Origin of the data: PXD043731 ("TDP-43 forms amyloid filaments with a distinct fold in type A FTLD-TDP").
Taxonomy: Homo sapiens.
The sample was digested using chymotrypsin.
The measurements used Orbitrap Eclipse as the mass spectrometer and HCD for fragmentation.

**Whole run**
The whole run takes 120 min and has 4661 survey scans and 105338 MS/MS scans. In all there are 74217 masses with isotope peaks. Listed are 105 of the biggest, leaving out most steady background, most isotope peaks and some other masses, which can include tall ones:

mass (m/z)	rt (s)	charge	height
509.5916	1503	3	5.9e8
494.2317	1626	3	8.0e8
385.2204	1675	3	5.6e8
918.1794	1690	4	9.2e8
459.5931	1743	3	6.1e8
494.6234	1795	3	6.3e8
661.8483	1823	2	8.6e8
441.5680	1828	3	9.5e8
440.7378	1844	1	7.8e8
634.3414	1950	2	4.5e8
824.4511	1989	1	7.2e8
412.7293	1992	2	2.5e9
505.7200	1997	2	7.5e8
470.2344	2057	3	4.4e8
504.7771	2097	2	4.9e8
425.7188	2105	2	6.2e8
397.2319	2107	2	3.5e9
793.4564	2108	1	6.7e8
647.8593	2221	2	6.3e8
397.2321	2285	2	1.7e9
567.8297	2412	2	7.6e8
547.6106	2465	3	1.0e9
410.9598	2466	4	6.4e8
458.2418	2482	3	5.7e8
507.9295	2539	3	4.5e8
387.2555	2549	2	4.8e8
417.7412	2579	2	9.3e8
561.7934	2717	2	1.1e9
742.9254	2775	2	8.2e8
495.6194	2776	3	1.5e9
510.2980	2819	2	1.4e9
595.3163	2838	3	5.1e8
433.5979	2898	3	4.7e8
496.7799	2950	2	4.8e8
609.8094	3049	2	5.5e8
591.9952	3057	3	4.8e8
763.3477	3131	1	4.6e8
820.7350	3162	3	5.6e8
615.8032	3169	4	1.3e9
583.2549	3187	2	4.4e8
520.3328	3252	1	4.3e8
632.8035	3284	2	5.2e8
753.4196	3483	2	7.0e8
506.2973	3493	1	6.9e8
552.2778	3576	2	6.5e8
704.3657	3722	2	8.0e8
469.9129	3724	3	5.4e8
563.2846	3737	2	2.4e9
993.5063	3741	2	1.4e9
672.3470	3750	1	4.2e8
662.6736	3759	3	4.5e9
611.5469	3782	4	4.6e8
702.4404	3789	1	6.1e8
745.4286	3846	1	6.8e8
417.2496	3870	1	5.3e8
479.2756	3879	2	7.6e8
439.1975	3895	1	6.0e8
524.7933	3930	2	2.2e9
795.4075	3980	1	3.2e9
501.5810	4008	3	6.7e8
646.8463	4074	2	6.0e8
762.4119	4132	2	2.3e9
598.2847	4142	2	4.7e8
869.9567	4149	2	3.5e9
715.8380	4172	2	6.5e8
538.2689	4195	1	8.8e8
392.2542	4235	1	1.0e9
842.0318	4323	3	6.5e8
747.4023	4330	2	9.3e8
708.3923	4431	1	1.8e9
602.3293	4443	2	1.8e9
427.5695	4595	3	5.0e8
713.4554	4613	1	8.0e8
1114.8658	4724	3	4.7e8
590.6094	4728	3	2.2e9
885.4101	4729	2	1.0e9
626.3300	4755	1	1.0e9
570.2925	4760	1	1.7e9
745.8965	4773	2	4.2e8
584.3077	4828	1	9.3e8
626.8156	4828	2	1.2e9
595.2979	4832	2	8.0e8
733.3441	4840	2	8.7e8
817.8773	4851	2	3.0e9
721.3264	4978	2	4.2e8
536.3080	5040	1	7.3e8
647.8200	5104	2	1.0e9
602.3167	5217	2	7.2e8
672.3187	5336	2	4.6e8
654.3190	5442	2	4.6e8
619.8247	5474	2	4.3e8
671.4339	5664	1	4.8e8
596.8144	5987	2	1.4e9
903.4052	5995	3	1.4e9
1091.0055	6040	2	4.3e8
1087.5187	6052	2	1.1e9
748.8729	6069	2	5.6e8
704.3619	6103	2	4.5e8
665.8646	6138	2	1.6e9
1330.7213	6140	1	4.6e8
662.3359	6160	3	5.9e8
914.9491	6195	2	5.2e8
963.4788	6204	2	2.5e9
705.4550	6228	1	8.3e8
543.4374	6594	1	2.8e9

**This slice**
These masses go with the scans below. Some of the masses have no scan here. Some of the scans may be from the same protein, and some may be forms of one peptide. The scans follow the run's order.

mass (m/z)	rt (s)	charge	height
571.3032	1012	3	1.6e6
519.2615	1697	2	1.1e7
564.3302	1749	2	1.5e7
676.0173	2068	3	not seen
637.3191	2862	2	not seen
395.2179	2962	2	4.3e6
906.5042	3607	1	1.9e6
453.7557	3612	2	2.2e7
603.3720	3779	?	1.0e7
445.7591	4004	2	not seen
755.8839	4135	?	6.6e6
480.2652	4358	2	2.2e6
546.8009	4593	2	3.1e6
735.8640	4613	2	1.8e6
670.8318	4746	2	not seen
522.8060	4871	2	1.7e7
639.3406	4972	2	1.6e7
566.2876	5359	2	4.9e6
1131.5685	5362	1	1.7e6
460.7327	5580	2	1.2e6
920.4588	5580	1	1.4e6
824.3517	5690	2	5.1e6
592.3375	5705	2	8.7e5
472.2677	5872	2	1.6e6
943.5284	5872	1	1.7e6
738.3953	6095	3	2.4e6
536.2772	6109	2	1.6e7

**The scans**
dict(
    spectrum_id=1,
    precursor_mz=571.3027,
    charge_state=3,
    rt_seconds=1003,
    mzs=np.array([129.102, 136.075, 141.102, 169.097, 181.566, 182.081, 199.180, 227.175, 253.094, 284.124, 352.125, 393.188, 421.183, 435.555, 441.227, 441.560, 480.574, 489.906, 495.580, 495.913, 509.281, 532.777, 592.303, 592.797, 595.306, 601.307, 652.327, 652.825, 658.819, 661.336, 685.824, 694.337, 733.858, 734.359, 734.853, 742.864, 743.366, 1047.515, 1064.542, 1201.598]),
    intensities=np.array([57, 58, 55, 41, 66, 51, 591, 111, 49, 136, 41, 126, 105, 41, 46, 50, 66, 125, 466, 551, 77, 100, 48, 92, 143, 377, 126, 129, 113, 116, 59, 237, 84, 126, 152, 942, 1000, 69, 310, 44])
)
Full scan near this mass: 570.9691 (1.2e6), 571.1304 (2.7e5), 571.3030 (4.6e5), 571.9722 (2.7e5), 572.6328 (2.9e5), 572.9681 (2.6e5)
Shortlist:
* LIPADHPSRKKGDNY with an M+1 precursor, probability 90%
Source protein: Phenylalanine--tRNA ligase, mitochondrial (FARS2, O95363)
Labelled peaks: Y immonium = 136.08, internal PA-CO = 141.10, internal PA = 169.10, y(1) = 182.08, a(2) = 199.18, b(2) = 227.18, internal DH = 253.09, internal PAD = 284.12, internal PADH = 421.18, y(13)^3+ = 495.58, y(13)^3+ isotope = 495.91, y(9)^2+ = 532.78, y(10)-H2O^2+ = 592.30, y(10)-NH3^2+ = 592.80, y(10)^2+ = 601.31, y(11)^2+ = 658.82, y(12)-NH3^2+ = 685.82, y(12)^2+ = 694.34, y(13)-H2O^2+ = 733.86, y(13)-H2O^2+ isotope = 734.36, y(13)^2+ = 742.86, y(13)^2+ isotope = 743.37, y(9)-NH3 = 1047.52, y(9) = 1064.54, y(10) = 1201.60

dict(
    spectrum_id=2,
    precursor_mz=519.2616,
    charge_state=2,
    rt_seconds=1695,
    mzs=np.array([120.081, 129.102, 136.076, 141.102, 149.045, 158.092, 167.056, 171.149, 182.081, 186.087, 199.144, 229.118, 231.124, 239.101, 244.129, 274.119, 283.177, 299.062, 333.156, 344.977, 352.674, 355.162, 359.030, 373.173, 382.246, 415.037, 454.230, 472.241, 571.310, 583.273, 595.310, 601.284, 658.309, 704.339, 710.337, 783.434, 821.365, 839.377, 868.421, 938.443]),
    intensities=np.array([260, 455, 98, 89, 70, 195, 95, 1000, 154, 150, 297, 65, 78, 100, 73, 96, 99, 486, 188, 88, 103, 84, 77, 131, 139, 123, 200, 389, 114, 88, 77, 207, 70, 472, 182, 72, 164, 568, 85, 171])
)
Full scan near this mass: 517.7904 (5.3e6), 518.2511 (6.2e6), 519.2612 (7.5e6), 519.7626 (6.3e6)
Shortlist:
* VVEDKVEGY, probability 99%
Source protein: Large ribosomal subunit protein uL4 (RPL4, P36578)
Labelled peaks: Y immonium = 136.08, a(2) = 171.15, y(1) = 182.08, b(2) = 199.14, y(2) = 239.10, internal EDK-H2O = 355.16, internal EDK = 373.17, internal VEDK = 472.24, b(5) = 571.31, y(5) = 595.31, y(6) = 710.34, y(7)-H2O = 821.37, y(7) = 839.38, y(8) = 938.44

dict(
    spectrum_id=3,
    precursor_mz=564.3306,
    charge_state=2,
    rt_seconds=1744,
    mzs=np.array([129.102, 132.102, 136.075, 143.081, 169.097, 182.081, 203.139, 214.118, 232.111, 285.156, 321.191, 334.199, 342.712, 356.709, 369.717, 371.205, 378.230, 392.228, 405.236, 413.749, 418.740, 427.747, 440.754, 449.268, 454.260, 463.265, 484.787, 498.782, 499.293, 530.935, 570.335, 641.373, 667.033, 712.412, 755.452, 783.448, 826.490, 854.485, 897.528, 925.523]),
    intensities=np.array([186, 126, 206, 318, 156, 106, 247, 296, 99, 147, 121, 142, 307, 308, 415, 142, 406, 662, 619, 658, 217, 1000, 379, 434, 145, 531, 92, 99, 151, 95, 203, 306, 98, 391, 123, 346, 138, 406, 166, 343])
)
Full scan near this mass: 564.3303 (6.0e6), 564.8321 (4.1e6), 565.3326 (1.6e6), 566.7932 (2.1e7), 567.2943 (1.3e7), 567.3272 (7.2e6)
Shortlist:
* RVDKAAAAAAAL, probability 99%
Source protein: Large ribosomal subunit protein uL4 (RPL4, P36578)
Labelled peaks: y(1) = 132.10, internal AA = 143.08, y(2) = 203.14, internal AAA = 214.12, internal AAAA = 285.16, b(6)^2+ = 321.19, b(7)^2+ = 356.71, b(3) = 371.21, b(8)^2+ = 392.23, b(9)-H2O^2+ = 418.74, b(9)^2+ = 427.75, b(10)-H2O^2+ = 454.26, b(10)^2+ = 463.27, b(11)^2+ = 498.78, b(5) = 570.34, b(6) = 641.37, b(7) = 712.41, a(8) = 755.45, b(8) = 783.45, a(9) = 826.49, b(9) = 854.49, a(10) = 897.53, b(10) = 925.52

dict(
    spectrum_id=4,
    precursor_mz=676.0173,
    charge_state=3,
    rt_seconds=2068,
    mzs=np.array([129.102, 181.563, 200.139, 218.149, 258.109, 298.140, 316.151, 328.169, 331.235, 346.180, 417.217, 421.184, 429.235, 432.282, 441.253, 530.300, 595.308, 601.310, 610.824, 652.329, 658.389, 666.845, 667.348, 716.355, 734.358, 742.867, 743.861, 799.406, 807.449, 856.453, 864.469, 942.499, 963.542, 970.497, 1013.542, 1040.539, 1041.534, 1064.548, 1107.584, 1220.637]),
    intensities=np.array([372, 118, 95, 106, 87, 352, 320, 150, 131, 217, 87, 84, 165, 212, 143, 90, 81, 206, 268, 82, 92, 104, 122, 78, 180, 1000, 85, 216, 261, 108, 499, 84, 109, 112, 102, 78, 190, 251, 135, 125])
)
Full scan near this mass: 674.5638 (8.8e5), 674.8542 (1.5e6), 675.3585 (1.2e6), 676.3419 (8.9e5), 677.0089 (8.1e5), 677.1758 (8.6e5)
Shortlist:
* DSLLIPADHPSRKKGDNY, probability 90%
Source protein: Phenylalanine--tRNA ligase, mitochondrial (FARS2, O95363)
Labelled peaks: b(3)-H2O = 298.14, b(3) = 316.15, internal PADH = 421.18, b(4) = 429.24, y(10)^2+ = 601.31, y(13)-NH3^2+ = 734.36, y(13)^2+ = 742.87, y(14)^2+ = 799.41, b(10)-H2O = 1041.53, y(9) = 1064.55

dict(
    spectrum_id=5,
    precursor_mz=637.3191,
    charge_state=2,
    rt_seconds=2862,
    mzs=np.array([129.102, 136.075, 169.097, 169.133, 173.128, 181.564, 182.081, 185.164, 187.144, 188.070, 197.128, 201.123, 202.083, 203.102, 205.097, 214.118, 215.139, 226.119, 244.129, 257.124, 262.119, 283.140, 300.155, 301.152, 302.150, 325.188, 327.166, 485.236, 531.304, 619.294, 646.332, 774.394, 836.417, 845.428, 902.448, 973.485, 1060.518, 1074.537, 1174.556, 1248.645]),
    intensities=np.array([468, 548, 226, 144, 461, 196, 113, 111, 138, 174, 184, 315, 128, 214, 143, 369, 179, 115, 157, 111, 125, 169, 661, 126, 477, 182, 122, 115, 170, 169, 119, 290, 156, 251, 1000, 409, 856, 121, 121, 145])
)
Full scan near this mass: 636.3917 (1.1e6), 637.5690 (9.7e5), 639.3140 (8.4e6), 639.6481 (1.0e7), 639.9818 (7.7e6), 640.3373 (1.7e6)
Shortlist:
* VNSAGAQDRIGW, probability 99%
Source protein: Phenylalanine--tRNA ligase, mitochondrial (FARS2, O95363)
Labelled peaks: internal NS = 202.08, y(1) = 205.10, b(2) = 214.12, internal GAQ = 257.12, y(2) = 262.12, b(3)-H2O = 283.14, b(3) = 301.15, y(4) = 531.30, y(5) = 646.33, y(6) = 774.39, y(7) = 845.43, y(8) = 902.45, y(9) = 973.49, y(10) = 1060.52, y(11) = 1174.56

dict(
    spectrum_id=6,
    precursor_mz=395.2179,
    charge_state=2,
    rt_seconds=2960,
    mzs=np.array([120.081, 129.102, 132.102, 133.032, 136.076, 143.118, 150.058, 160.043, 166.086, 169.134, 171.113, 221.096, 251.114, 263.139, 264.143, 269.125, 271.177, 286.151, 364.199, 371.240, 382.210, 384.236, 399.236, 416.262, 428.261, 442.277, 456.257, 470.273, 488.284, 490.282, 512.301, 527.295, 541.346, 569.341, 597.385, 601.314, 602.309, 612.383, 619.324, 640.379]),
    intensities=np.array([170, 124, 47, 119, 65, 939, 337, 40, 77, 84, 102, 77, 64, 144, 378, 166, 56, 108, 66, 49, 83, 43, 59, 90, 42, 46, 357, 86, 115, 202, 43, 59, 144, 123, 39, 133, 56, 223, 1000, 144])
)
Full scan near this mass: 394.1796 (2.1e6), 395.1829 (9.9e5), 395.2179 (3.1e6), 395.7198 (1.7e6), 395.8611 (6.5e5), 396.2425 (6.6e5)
Shortlist:
* GLERLAM, probability 99%
Source protein: Phenylalanine--tRNA ligase, mitochondrial (FARS2, O95363)
Labelled peaks: a(2) = 143.12, y(1) = 150.06, b(2) = 171.11, y(2) = 221.10, internal ER = 286.15, internal LER = 399.24, a(4) = 428.26, b(4) = 456.26, internal ERLA = 470.27, y(4) = 490.28, a(5) = 541.35, b(5) = 569.34, y(5)-H2O = 601.31, a(6) = 612.38, y(5) = 619.32, b(6) = 640.38

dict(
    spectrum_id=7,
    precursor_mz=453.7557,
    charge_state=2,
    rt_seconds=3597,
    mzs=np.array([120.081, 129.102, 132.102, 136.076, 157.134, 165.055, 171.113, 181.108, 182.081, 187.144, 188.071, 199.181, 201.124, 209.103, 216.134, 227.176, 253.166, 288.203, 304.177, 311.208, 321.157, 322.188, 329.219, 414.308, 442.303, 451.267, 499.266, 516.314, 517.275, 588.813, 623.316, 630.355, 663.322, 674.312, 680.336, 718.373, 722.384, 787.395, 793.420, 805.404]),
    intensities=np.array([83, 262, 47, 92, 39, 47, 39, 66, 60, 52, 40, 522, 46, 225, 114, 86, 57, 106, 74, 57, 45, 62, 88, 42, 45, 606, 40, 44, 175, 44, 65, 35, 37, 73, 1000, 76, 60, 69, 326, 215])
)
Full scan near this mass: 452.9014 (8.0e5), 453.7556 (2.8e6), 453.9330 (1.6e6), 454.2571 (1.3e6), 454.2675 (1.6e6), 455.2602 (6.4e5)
Shortlist:
* LLGGDLRY, probability 99%
Source protein: Serine/threonine-protein kinase 32C (STK32C, Q86UX6) (or a close relative)
Labelled peaks: Y immonium = 136.08, internal LG = 171.11, y(1) = 182.08, a(2) = 199.18, b(2) = 227.18, y(2)-NH3 = 321.16, y(3) = 451.27, y(5) = 623.32, y(6) = 680.34, y(7) = 793.42

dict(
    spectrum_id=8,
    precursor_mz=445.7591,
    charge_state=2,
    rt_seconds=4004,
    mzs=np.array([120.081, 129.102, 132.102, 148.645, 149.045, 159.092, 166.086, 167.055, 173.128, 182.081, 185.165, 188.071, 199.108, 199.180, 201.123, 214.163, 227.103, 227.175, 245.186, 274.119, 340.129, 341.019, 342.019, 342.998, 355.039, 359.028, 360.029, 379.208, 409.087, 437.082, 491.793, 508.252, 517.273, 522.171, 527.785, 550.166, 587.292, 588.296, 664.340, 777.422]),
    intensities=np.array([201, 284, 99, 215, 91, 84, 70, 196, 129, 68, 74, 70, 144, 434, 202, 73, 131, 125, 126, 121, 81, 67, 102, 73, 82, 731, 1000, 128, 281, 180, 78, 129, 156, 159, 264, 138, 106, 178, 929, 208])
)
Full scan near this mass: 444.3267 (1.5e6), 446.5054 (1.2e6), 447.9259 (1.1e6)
Shortlist:
* LLGVEGRF, probability 99%
Source protein: Phenylalanine--tRNA ligase, mitochondrial (FARS2, O95363)
Labelled peaks: F immonium = 120.08, y(1) = 166.09, a(2) = 199.18, b(2) = 227.18, y(3) = 379.21, y(4) = 508.25, y(6) = 664.34, y(7) = 777.42

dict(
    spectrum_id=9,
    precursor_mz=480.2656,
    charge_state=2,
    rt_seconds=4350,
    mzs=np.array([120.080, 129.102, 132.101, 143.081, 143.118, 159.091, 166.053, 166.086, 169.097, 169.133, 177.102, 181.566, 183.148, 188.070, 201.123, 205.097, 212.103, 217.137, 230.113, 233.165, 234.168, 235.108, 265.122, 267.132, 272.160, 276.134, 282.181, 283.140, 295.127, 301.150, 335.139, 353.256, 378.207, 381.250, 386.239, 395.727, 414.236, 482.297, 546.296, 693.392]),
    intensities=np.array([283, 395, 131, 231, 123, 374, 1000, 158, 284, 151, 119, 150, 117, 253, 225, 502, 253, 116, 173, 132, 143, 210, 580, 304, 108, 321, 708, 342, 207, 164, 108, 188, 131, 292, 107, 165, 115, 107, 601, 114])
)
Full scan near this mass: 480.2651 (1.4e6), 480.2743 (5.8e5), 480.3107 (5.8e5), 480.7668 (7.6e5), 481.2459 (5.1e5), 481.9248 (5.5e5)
Shortlist:
* AASALPALVM[Oxidation], probability 99%
Source protein: Large ribosomal subunit protein uL4 (RPL4, P36578)
Labelled peaks: b(2) = 143.08, y(1) = 166.05, y(2)-CH4SO = 201.12, b(3)-H2O = 212.10, b(3) = 230.11, y(2) = 265.12, internal SAL = 272.16, internal ALP = 282.18, b(4)-H2O = 283.14, b(4) = 301.15, y(3) = 378.21, internal PALV = 381.25, a(5) = 386.24, b(5) = 414.24, y(5)-CH4SO = 482.30, y(5) = 546.30

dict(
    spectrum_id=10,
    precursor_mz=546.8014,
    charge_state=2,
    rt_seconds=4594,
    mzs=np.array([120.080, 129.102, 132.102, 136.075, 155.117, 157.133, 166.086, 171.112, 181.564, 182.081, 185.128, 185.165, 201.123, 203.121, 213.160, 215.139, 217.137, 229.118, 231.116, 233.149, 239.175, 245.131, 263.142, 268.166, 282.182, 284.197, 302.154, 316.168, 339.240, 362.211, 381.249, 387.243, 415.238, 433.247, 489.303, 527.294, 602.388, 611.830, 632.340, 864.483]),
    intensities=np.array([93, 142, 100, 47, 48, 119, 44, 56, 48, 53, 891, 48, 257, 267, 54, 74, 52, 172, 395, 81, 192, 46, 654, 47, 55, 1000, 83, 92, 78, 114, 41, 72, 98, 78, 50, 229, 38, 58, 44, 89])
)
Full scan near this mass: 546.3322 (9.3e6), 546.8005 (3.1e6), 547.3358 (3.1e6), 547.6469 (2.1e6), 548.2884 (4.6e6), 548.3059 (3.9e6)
Shortlist:
* VEFDLKQTL, probability 99%
Source protein: Phenylalanine--tRNA ligase, mitochondrial (FARS2, O95363)
Labelled peaks: F immonium = 120.08, y(1) = 132.10, a(2) = 201.12, y(2)-H2O = 215.14, b(2) = 229.12, y(2) = 233.15, y(4) = 489.30, y(5) = 602.39, y(7) = 864.48

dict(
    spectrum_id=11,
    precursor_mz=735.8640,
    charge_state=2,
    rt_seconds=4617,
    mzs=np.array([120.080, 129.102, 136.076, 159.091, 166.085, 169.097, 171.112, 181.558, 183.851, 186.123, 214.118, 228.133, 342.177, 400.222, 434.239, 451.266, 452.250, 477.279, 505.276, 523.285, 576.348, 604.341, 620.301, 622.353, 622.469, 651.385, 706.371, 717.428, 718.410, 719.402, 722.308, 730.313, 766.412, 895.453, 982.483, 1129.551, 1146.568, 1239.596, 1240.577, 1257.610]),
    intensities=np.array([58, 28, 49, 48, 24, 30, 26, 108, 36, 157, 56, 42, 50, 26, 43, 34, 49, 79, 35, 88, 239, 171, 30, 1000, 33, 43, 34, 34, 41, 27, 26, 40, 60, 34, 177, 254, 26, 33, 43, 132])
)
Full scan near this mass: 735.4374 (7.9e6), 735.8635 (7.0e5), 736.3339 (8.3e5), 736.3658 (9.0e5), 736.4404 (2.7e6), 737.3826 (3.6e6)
Shortlist:
* NVQFSEDTVRLY, probability 99%
Source protein: Serine/threonine-protein kinase 32C (STK32C, Q86UX6)
Labelled peaks: F immonium = 120.08, Y immonium = 136.08, a(2) = 186.12, b(2) = 214.12, b(3) = 342.18, y(3)-NH3 = 434.24, y(3) = 451.27, y(10)-H2O^2+ = 620.30, y(5) = 651.39, y(6) = 766.41, y(7) = 895.45, y(8) = 982.48, y(9) = 1129.55, y(10)-H2O = 1239.60, y(10)-NH3 = 1240.58, y(10) = 1257.61

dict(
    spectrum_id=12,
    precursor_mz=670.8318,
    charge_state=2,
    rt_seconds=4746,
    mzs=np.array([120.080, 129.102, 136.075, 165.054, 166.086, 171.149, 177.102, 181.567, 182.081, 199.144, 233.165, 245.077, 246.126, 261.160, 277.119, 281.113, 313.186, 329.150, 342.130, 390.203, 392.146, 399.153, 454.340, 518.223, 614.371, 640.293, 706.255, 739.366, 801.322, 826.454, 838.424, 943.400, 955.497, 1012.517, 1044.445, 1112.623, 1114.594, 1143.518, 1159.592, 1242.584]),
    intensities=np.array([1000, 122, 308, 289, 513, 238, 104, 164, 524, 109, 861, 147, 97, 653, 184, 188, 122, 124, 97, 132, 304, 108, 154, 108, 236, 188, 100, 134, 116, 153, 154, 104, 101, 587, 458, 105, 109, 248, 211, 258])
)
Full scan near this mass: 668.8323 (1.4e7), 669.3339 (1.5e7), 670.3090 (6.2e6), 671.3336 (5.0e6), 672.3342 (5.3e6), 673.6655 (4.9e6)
Shortlist:
* KLVIC[Carbamidomethyl]PDEGFY, probability 99%
Source protein: NEDD8-conjugating enzyme Ubc12 (UBE2M, P61081)
Labelled peaks: F immonium = 120.08, Y immonium = 136.08, y(1) = 182.08, y(2) = 329.15, internal PDE = 342.13, internal PDEG = 399.15, b(4) = 454.34, b(5) = 614.37, b(7) = 826.45, b(8) = 955.50, b(9) = 1012.52, b(10) = 1159.59

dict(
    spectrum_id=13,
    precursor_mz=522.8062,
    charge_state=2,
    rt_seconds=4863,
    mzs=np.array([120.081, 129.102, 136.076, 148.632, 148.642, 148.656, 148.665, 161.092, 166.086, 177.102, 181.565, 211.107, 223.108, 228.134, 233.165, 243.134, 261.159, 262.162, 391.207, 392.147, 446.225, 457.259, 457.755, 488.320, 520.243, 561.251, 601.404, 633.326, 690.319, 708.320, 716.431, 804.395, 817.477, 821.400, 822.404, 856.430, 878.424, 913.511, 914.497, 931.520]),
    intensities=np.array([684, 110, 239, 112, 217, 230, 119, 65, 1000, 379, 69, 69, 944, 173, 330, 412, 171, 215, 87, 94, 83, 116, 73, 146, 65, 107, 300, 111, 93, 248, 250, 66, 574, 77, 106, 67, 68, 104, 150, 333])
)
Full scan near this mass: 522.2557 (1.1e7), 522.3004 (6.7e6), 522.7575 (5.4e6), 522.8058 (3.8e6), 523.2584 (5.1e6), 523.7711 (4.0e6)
Shortlist:
* INTDLSRIL, probability 99%
Source protein: Large ribosomal subunit protein uL4 (RPL4, P36578)
Labelled peaks: b(2)-NH3 = 211.11, b(2) = 228.13, b(8)^2+ = 457.26, y(8)-NH3^2+ = 457.76, y(4) = 488.32, y(5) = 601.40, y(6) = 716.43, y(7) = 817.48, b(8) = 913.51, y(8)-NH3 = 914.50, y(8) = 931.52

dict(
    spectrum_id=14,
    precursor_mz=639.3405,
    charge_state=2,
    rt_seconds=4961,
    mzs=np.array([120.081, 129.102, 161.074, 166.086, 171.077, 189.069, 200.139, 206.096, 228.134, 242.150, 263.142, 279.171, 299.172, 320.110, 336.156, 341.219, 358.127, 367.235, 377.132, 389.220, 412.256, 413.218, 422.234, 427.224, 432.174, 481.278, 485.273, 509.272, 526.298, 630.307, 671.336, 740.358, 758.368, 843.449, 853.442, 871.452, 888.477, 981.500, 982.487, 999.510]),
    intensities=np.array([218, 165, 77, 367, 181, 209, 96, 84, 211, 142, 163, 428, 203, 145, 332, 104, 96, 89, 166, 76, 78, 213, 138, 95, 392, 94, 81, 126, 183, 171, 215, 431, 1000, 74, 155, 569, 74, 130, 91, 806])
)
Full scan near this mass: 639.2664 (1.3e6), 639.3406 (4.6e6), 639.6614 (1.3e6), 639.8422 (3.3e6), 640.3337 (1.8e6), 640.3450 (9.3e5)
Shortlist:
* AGIKDGESLQLF, probability 99%
Source protein: Phenylalanine--tRNA ligase, mitochondrial (FARS2, O95363)
Labelled peaks: F immonium = 120.08, y(1) = 166.09, b(3) = 242.15, y(2) = 279.17, y(3)-H2O = 389.22, b(9)-H2O^2+ = 427.22, b(5) = 485.27, b(7) = 671.34, b(8)-H2O = 740.36, b(8) = 758.37, b(9)-H2O = 853.44, b(9) = 871.45, b(10)-H2O = 981.50, b(10)-NH3 = 982.49, b(10) = 999.51

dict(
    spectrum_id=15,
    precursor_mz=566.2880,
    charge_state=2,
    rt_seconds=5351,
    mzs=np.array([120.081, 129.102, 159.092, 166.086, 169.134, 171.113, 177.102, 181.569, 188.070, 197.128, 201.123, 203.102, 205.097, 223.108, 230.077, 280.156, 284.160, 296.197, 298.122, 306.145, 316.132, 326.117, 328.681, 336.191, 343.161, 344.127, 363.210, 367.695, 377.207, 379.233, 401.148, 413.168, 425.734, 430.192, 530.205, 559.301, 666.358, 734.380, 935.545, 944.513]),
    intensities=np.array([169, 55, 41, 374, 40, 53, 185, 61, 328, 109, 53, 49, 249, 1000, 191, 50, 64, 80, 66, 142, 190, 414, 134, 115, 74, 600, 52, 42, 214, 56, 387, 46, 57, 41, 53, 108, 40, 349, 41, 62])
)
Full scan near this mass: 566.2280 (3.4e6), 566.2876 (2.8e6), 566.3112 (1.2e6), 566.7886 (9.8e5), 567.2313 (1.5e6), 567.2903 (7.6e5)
Shortlist:
* DNLSPVVTTW, probability 90%
Source protein: Phenylalanine--tRNA ligase, mitochondrial (FARS2, O95363)
Labelled peaks: W immonium = 159.09, y(1) = 205.10, b(2) = 230.08, y(2) = 306.15, b(3) = 343.16, b(4)-NH3 = 413.17, b(4) = 430.19

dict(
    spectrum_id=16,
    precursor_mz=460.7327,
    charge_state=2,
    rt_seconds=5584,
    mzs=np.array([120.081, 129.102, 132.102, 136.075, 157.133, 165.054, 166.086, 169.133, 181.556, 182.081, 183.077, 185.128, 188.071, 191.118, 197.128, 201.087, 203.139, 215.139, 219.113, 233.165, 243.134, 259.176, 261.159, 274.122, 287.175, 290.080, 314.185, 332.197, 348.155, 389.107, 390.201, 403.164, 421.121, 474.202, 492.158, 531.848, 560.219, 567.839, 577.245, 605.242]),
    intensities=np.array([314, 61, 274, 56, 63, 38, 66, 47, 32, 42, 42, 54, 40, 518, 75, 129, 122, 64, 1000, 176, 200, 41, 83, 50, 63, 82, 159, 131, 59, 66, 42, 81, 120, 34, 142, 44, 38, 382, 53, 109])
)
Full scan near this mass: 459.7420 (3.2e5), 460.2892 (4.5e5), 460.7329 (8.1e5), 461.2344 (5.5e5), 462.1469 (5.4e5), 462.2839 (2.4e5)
Shortlist:
* IC[Carbamidomethyl]EMALAL, probability 90%
Source protein: Serine/threonine-protein kinase 32C (STK32C, Q86UX6)
Labelled peaks: y(1) = 132.10, y(2)-H2O = 185.13, y(2) = 203.14, b(2) = 274.12, b(3) = 403.16, a(5) = 577.25, b(5) = 605.24

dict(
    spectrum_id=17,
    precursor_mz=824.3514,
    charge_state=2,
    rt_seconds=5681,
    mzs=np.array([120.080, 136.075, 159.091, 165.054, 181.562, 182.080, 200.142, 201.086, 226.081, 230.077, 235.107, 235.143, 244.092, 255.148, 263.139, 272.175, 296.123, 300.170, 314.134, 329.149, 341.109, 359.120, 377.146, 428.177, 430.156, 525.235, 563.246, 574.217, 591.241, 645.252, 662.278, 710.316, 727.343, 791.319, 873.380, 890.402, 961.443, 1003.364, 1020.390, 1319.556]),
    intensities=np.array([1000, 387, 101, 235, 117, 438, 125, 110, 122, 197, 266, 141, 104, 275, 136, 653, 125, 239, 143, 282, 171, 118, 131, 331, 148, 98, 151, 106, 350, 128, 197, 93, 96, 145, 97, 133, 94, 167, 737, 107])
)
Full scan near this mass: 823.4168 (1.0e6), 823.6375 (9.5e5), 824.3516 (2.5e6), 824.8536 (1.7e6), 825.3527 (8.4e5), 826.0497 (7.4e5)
Shortlist:
* WLPSENYAENDFY, probability 99%
Source protein: Phenylalanine--tRNA ligase, mitochondrial (FARS2, O95363)
Labelled peaks: F immonium = 120.08, Y immonium = 136.08, W immonium = 159.09, y(1) = 182.08, internal AE = 201.09, internal EN-H2O = 226.08, internal ND = 230.08, internal YA = 235.11, internal EN = 244.09, a(2) = 272.18, internal PSE-H2O = 296.12, b(2) = 300.17, internal PSE = 314.13, y(2) = 329.15, internal END-H2O = 341.11, internal END = 359.12, internal NDF = 377.15, internal PSEN = 428.18, internal AEND = 430.16, internal PSENY = 591.24, internal PSENYA = 662.28, b(6)-NH3 = 710.32, b(6) = 727.34, b(7)-NH3 = 873.38, b(7) = 890.40, b(8) = 961.44, b(11) = 1319.56

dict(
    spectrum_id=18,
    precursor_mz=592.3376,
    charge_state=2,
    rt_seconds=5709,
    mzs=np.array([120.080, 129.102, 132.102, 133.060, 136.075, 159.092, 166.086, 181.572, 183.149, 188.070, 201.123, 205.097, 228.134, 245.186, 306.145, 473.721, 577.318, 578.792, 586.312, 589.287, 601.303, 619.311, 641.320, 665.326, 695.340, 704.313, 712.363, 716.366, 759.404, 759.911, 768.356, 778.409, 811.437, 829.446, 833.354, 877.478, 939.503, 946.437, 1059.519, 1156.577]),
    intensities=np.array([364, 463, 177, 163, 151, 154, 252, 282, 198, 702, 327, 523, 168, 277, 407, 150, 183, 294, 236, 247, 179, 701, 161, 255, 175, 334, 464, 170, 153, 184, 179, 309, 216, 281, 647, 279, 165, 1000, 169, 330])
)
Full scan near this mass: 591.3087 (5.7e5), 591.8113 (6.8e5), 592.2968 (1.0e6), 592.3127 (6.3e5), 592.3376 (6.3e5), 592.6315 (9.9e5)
Shortlist:
* QALQEAAVQLL, probability 80%
* LIAGGENGNIIL, probability 5%
More than one peptide fits the precursor and some of the fragments.
Source protein: Phenylalanine--tRNA ligase, mitochondrial (FARS2, O95363), if the peptide is right
Labelled peaks (first sequence): y(1) = 132.10, y(2) = 245.19, b(6) = 641.32, b(7)-NH3 = 695.34, b(7) = 712.36, b(8) = 811.44, b(9) = 939.50

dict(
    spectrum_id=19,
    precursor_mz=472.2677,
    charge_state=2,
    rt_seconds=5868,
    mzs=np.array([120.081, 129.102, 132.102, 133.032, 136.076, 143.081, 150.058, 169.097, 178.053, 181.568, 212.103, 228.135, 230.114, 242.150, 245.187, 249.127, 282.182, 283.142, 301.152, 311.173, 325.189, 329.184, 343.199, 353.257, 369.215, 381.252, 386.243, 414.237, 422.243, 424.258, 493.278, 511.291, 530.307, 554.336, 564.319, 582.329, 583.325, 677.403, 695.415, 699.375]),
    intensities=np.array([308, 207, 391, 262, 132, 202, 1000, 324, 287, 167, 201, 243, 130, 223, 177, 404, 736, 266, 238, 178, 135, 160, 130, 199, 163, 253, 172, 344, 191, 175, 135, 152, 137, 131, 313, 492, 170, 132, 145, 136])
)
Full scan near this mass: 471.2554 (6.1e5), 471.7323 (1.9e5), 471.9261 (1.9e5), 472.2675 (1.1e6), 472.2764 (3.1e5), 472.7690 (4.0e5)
Compared with scan 9, the neutral mass is about 16.00 Da lighter. Recurring here: that scan's b(2), b(3), b(4) and b(5). Shifted by that mass: scan 9's y(1) to 150.06, y(2) to 249.13, y(5) to 530.31.
Shortlist:
* AASALPALVM, probability 99%
Source protein: Large ribosomal subunit protein uL4 (RPL4, P36578)
Labelled peaks: b(2) = 143.08, y(1) = 150.06, internal PA = 169.10, b(3)-H2O = 212.10, b(3) = 230.11, y(2) = 249.13, internal ALP = 282.18, b(4)-H2O = 283.14, b(4) = 301.15, internal ASAL = 343.20, internal SALP = 369.22, internal PALV = 381.25, a(5) = 386.24, b(5) = 414.24, b(6)-H2O = 493.28, b(6) = 511.29, y(5) = 530.31, a(7) = 554.34, b(7)-H2O = 564.32, b(7) = 582.33, b(8)-H2O = 677.40, b(8) = 695.42

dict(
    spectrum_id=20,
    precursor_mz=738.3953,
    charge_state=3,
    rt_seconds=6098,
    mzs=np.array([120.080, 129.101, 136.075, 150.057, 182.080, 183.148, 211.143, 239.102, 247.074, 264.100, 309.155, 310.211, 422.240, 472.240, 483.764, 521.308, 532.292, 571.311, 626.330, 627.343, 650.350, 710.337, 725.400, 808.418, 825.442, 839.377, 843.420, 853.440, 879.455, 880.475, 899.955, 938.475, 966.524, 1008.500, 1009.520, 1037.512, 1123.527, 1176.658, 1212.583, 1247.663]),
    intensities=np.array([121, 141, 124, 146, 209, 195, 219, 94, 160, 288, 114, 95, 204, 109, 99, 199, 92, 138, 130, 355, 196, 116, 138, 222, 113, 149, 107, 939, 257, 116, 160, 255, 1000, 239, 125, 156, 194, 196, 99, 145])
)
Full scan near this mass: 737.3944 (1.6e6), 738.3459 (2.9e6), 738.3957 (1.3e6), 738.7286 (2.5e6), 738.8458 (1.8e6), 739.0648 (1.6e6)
Against scan 2, this peptide measures about 1175.66 Da heavier. Recurring here: that scan's y(1), y(2), y(6) and y(7).
Shortlist:
* RIEEVPELPLVVEDKVEGY, probability 99%
Source protein: Large ribosomal subunit protein uL4 (RPL4, P36578)
Labelled peaks: Y immonium = 136.08, y(1) = 182.08, internal LP-CO = 183.15, internal LP = 211.14, y(2) = 239.10, internal PLV = 310.21, internal VEDK = 472.24, b(8)^2+ = 483.76, b(9)^2+ = 532.29, b(5) = 627.34, y(6) = 710.34, a(7) = 825.44, y(7) = 839.38, b(7) = 853.44, b(8) = 966.52, y(9) = 1037.51, b(10) = 1176.66, y(11) = 1247.66

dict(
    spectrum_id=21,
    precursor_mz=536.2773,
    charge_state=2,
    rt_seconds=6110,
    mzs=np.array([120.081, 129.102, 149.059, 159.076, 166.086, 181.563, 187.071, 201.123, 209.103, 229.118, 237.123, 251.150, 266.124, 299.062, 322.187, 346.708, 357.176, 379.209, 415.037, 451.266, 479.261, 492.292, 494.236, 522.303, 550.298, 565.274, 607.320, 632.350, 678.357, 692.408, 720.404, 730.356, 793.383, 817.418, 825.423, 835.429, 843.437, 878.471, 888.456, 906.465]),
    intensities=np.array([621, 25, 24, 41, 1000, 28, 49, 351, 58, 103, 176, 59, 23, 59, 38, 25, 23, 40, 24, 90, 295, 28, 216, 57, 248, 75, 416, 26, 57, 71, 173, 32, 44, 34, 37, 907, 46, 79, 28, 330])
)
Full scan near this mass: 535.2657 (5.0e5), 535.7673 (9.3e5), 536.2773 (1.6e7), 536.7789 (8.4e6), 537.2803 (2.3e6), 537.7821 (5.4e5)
Shortlist:
* DLLHAGLDAF, probability 99%
Source protein: Phenylalanine--tRNA ligase, mitochondrial (FARS2, O95363)
Labelled peaks: F immonium = 120.08, internal DA-CO = 159.08, y(1) = 166.09, internal DA = 187.07, a(2) = 201.12, internal HA = 209.10, b(2) = 229.12, y(2) = 237.12, internal LH = 251.15, internal HAG = 266.12, internal LHA = 322.19, internal AGLD = 357.18, internal LHAG = 379.21, a(4) = 451.27, b(4) = 479.26, a(5) = 522.30, b(5) = 550.30, b(6) = 607.32, a(7) = 692.41, b(7) = 720.40, y(7) = 730.36, b(8)-H2O = 817.42, y(8)-H2O = 825.42, b(8) = 835.43, y(8) = 843.44, a(9) = 878.47, b(9)-H2O = 888.46, b(9) = 906.47

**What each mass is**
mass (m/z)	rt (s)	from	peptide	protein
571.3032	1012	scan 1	LIPADHPSRKKGDNY with an M+1 precursor	FARS2
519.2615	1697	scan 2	VVEDKVEGY	RPL4
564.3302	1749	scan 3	RVDKAAAAAAAL	RPL4
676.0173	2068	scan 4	DSLLIPADHPSRKKGDNY	FARS2
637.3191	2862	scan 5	VNSAGAQDRIGW	FARS2
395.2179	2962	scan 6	GLERLAM	FARS2
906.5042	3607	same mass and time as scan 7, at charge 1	LLGGDLRY	STK32C (or a close relative)
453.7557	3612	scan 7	LLGGDLRY	STK32C (or a close relative)
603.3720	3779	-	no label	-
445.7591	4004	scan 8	LLGVEGRF	FARS2
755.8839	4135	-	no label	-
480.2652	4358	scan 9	AASALPALVM[Oxidation]	RPL4
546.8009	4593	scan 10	VEFDLKQTL	FARS2
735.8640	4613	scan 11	NVQFSEDTVRLY	STK32C
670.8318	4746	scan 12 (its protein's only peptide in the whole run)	KLVIC[Carbamidomethyl]PDEGFY	UBE2M (rests on one peptide)
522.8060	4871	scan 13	INTDLSRIL	RPL4
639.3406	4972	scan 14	AGIKDGESLQLF	FARS2
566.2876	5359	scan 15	DNLSPVVTTW	FARS2
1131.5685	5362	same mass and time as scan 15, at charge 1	DNLSPVVTTW	FARS2
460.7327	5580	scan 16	IC[Carbamidomethyl]EMALAL	STK32C
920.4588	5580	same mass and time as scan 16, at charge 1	IC[Carbamidomethyl]EMALAL	STK32C
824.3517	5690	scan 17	WLPSENYAENDFY	FARS2
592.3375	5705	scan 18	QALQEAAVQLL (uncertain)	FARS2, if the peptide is right
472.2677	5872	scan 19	AASALPALVM	RPL4
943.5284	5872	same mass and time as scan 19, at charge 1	AASALPALVM	RPL4
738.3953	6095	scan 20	RIEEVPELPLVVEDKVEGY	RPL4
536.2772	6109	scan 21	DLLHAGLDAF	FARS2

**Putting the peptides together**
- Scans 1, 4, 5, 6, 8, 10, 14, 15, 17 and 21: 10 peptides of Phenylalanine--tRNA ligase, mitochondrial (FARS2, O95363). These scans cover residues 114-123, 127-144, 162-171, 207-218, 239-247, 299-310, 315-321, 370-382 and 444-451 of its 451 residues. Scan 18 may belong here too.
- Scans 2, 3, 9, 13, 19 and 20: 5 peptides of Large ribosomal subunit protein uL4 (RPL4, P36578). These scans cover residues 129-138, 143-161, 285-293 and 350-361 of its 427 residues.
- Scans 7, 11 and 16: 3 peptides of Serine/threonine-protein kinase 32C (STK32C, Q86UX6). These scans cover residues 173-180 and 185-204 of its 486 residues. 1 of the peptides could also come from a close relative.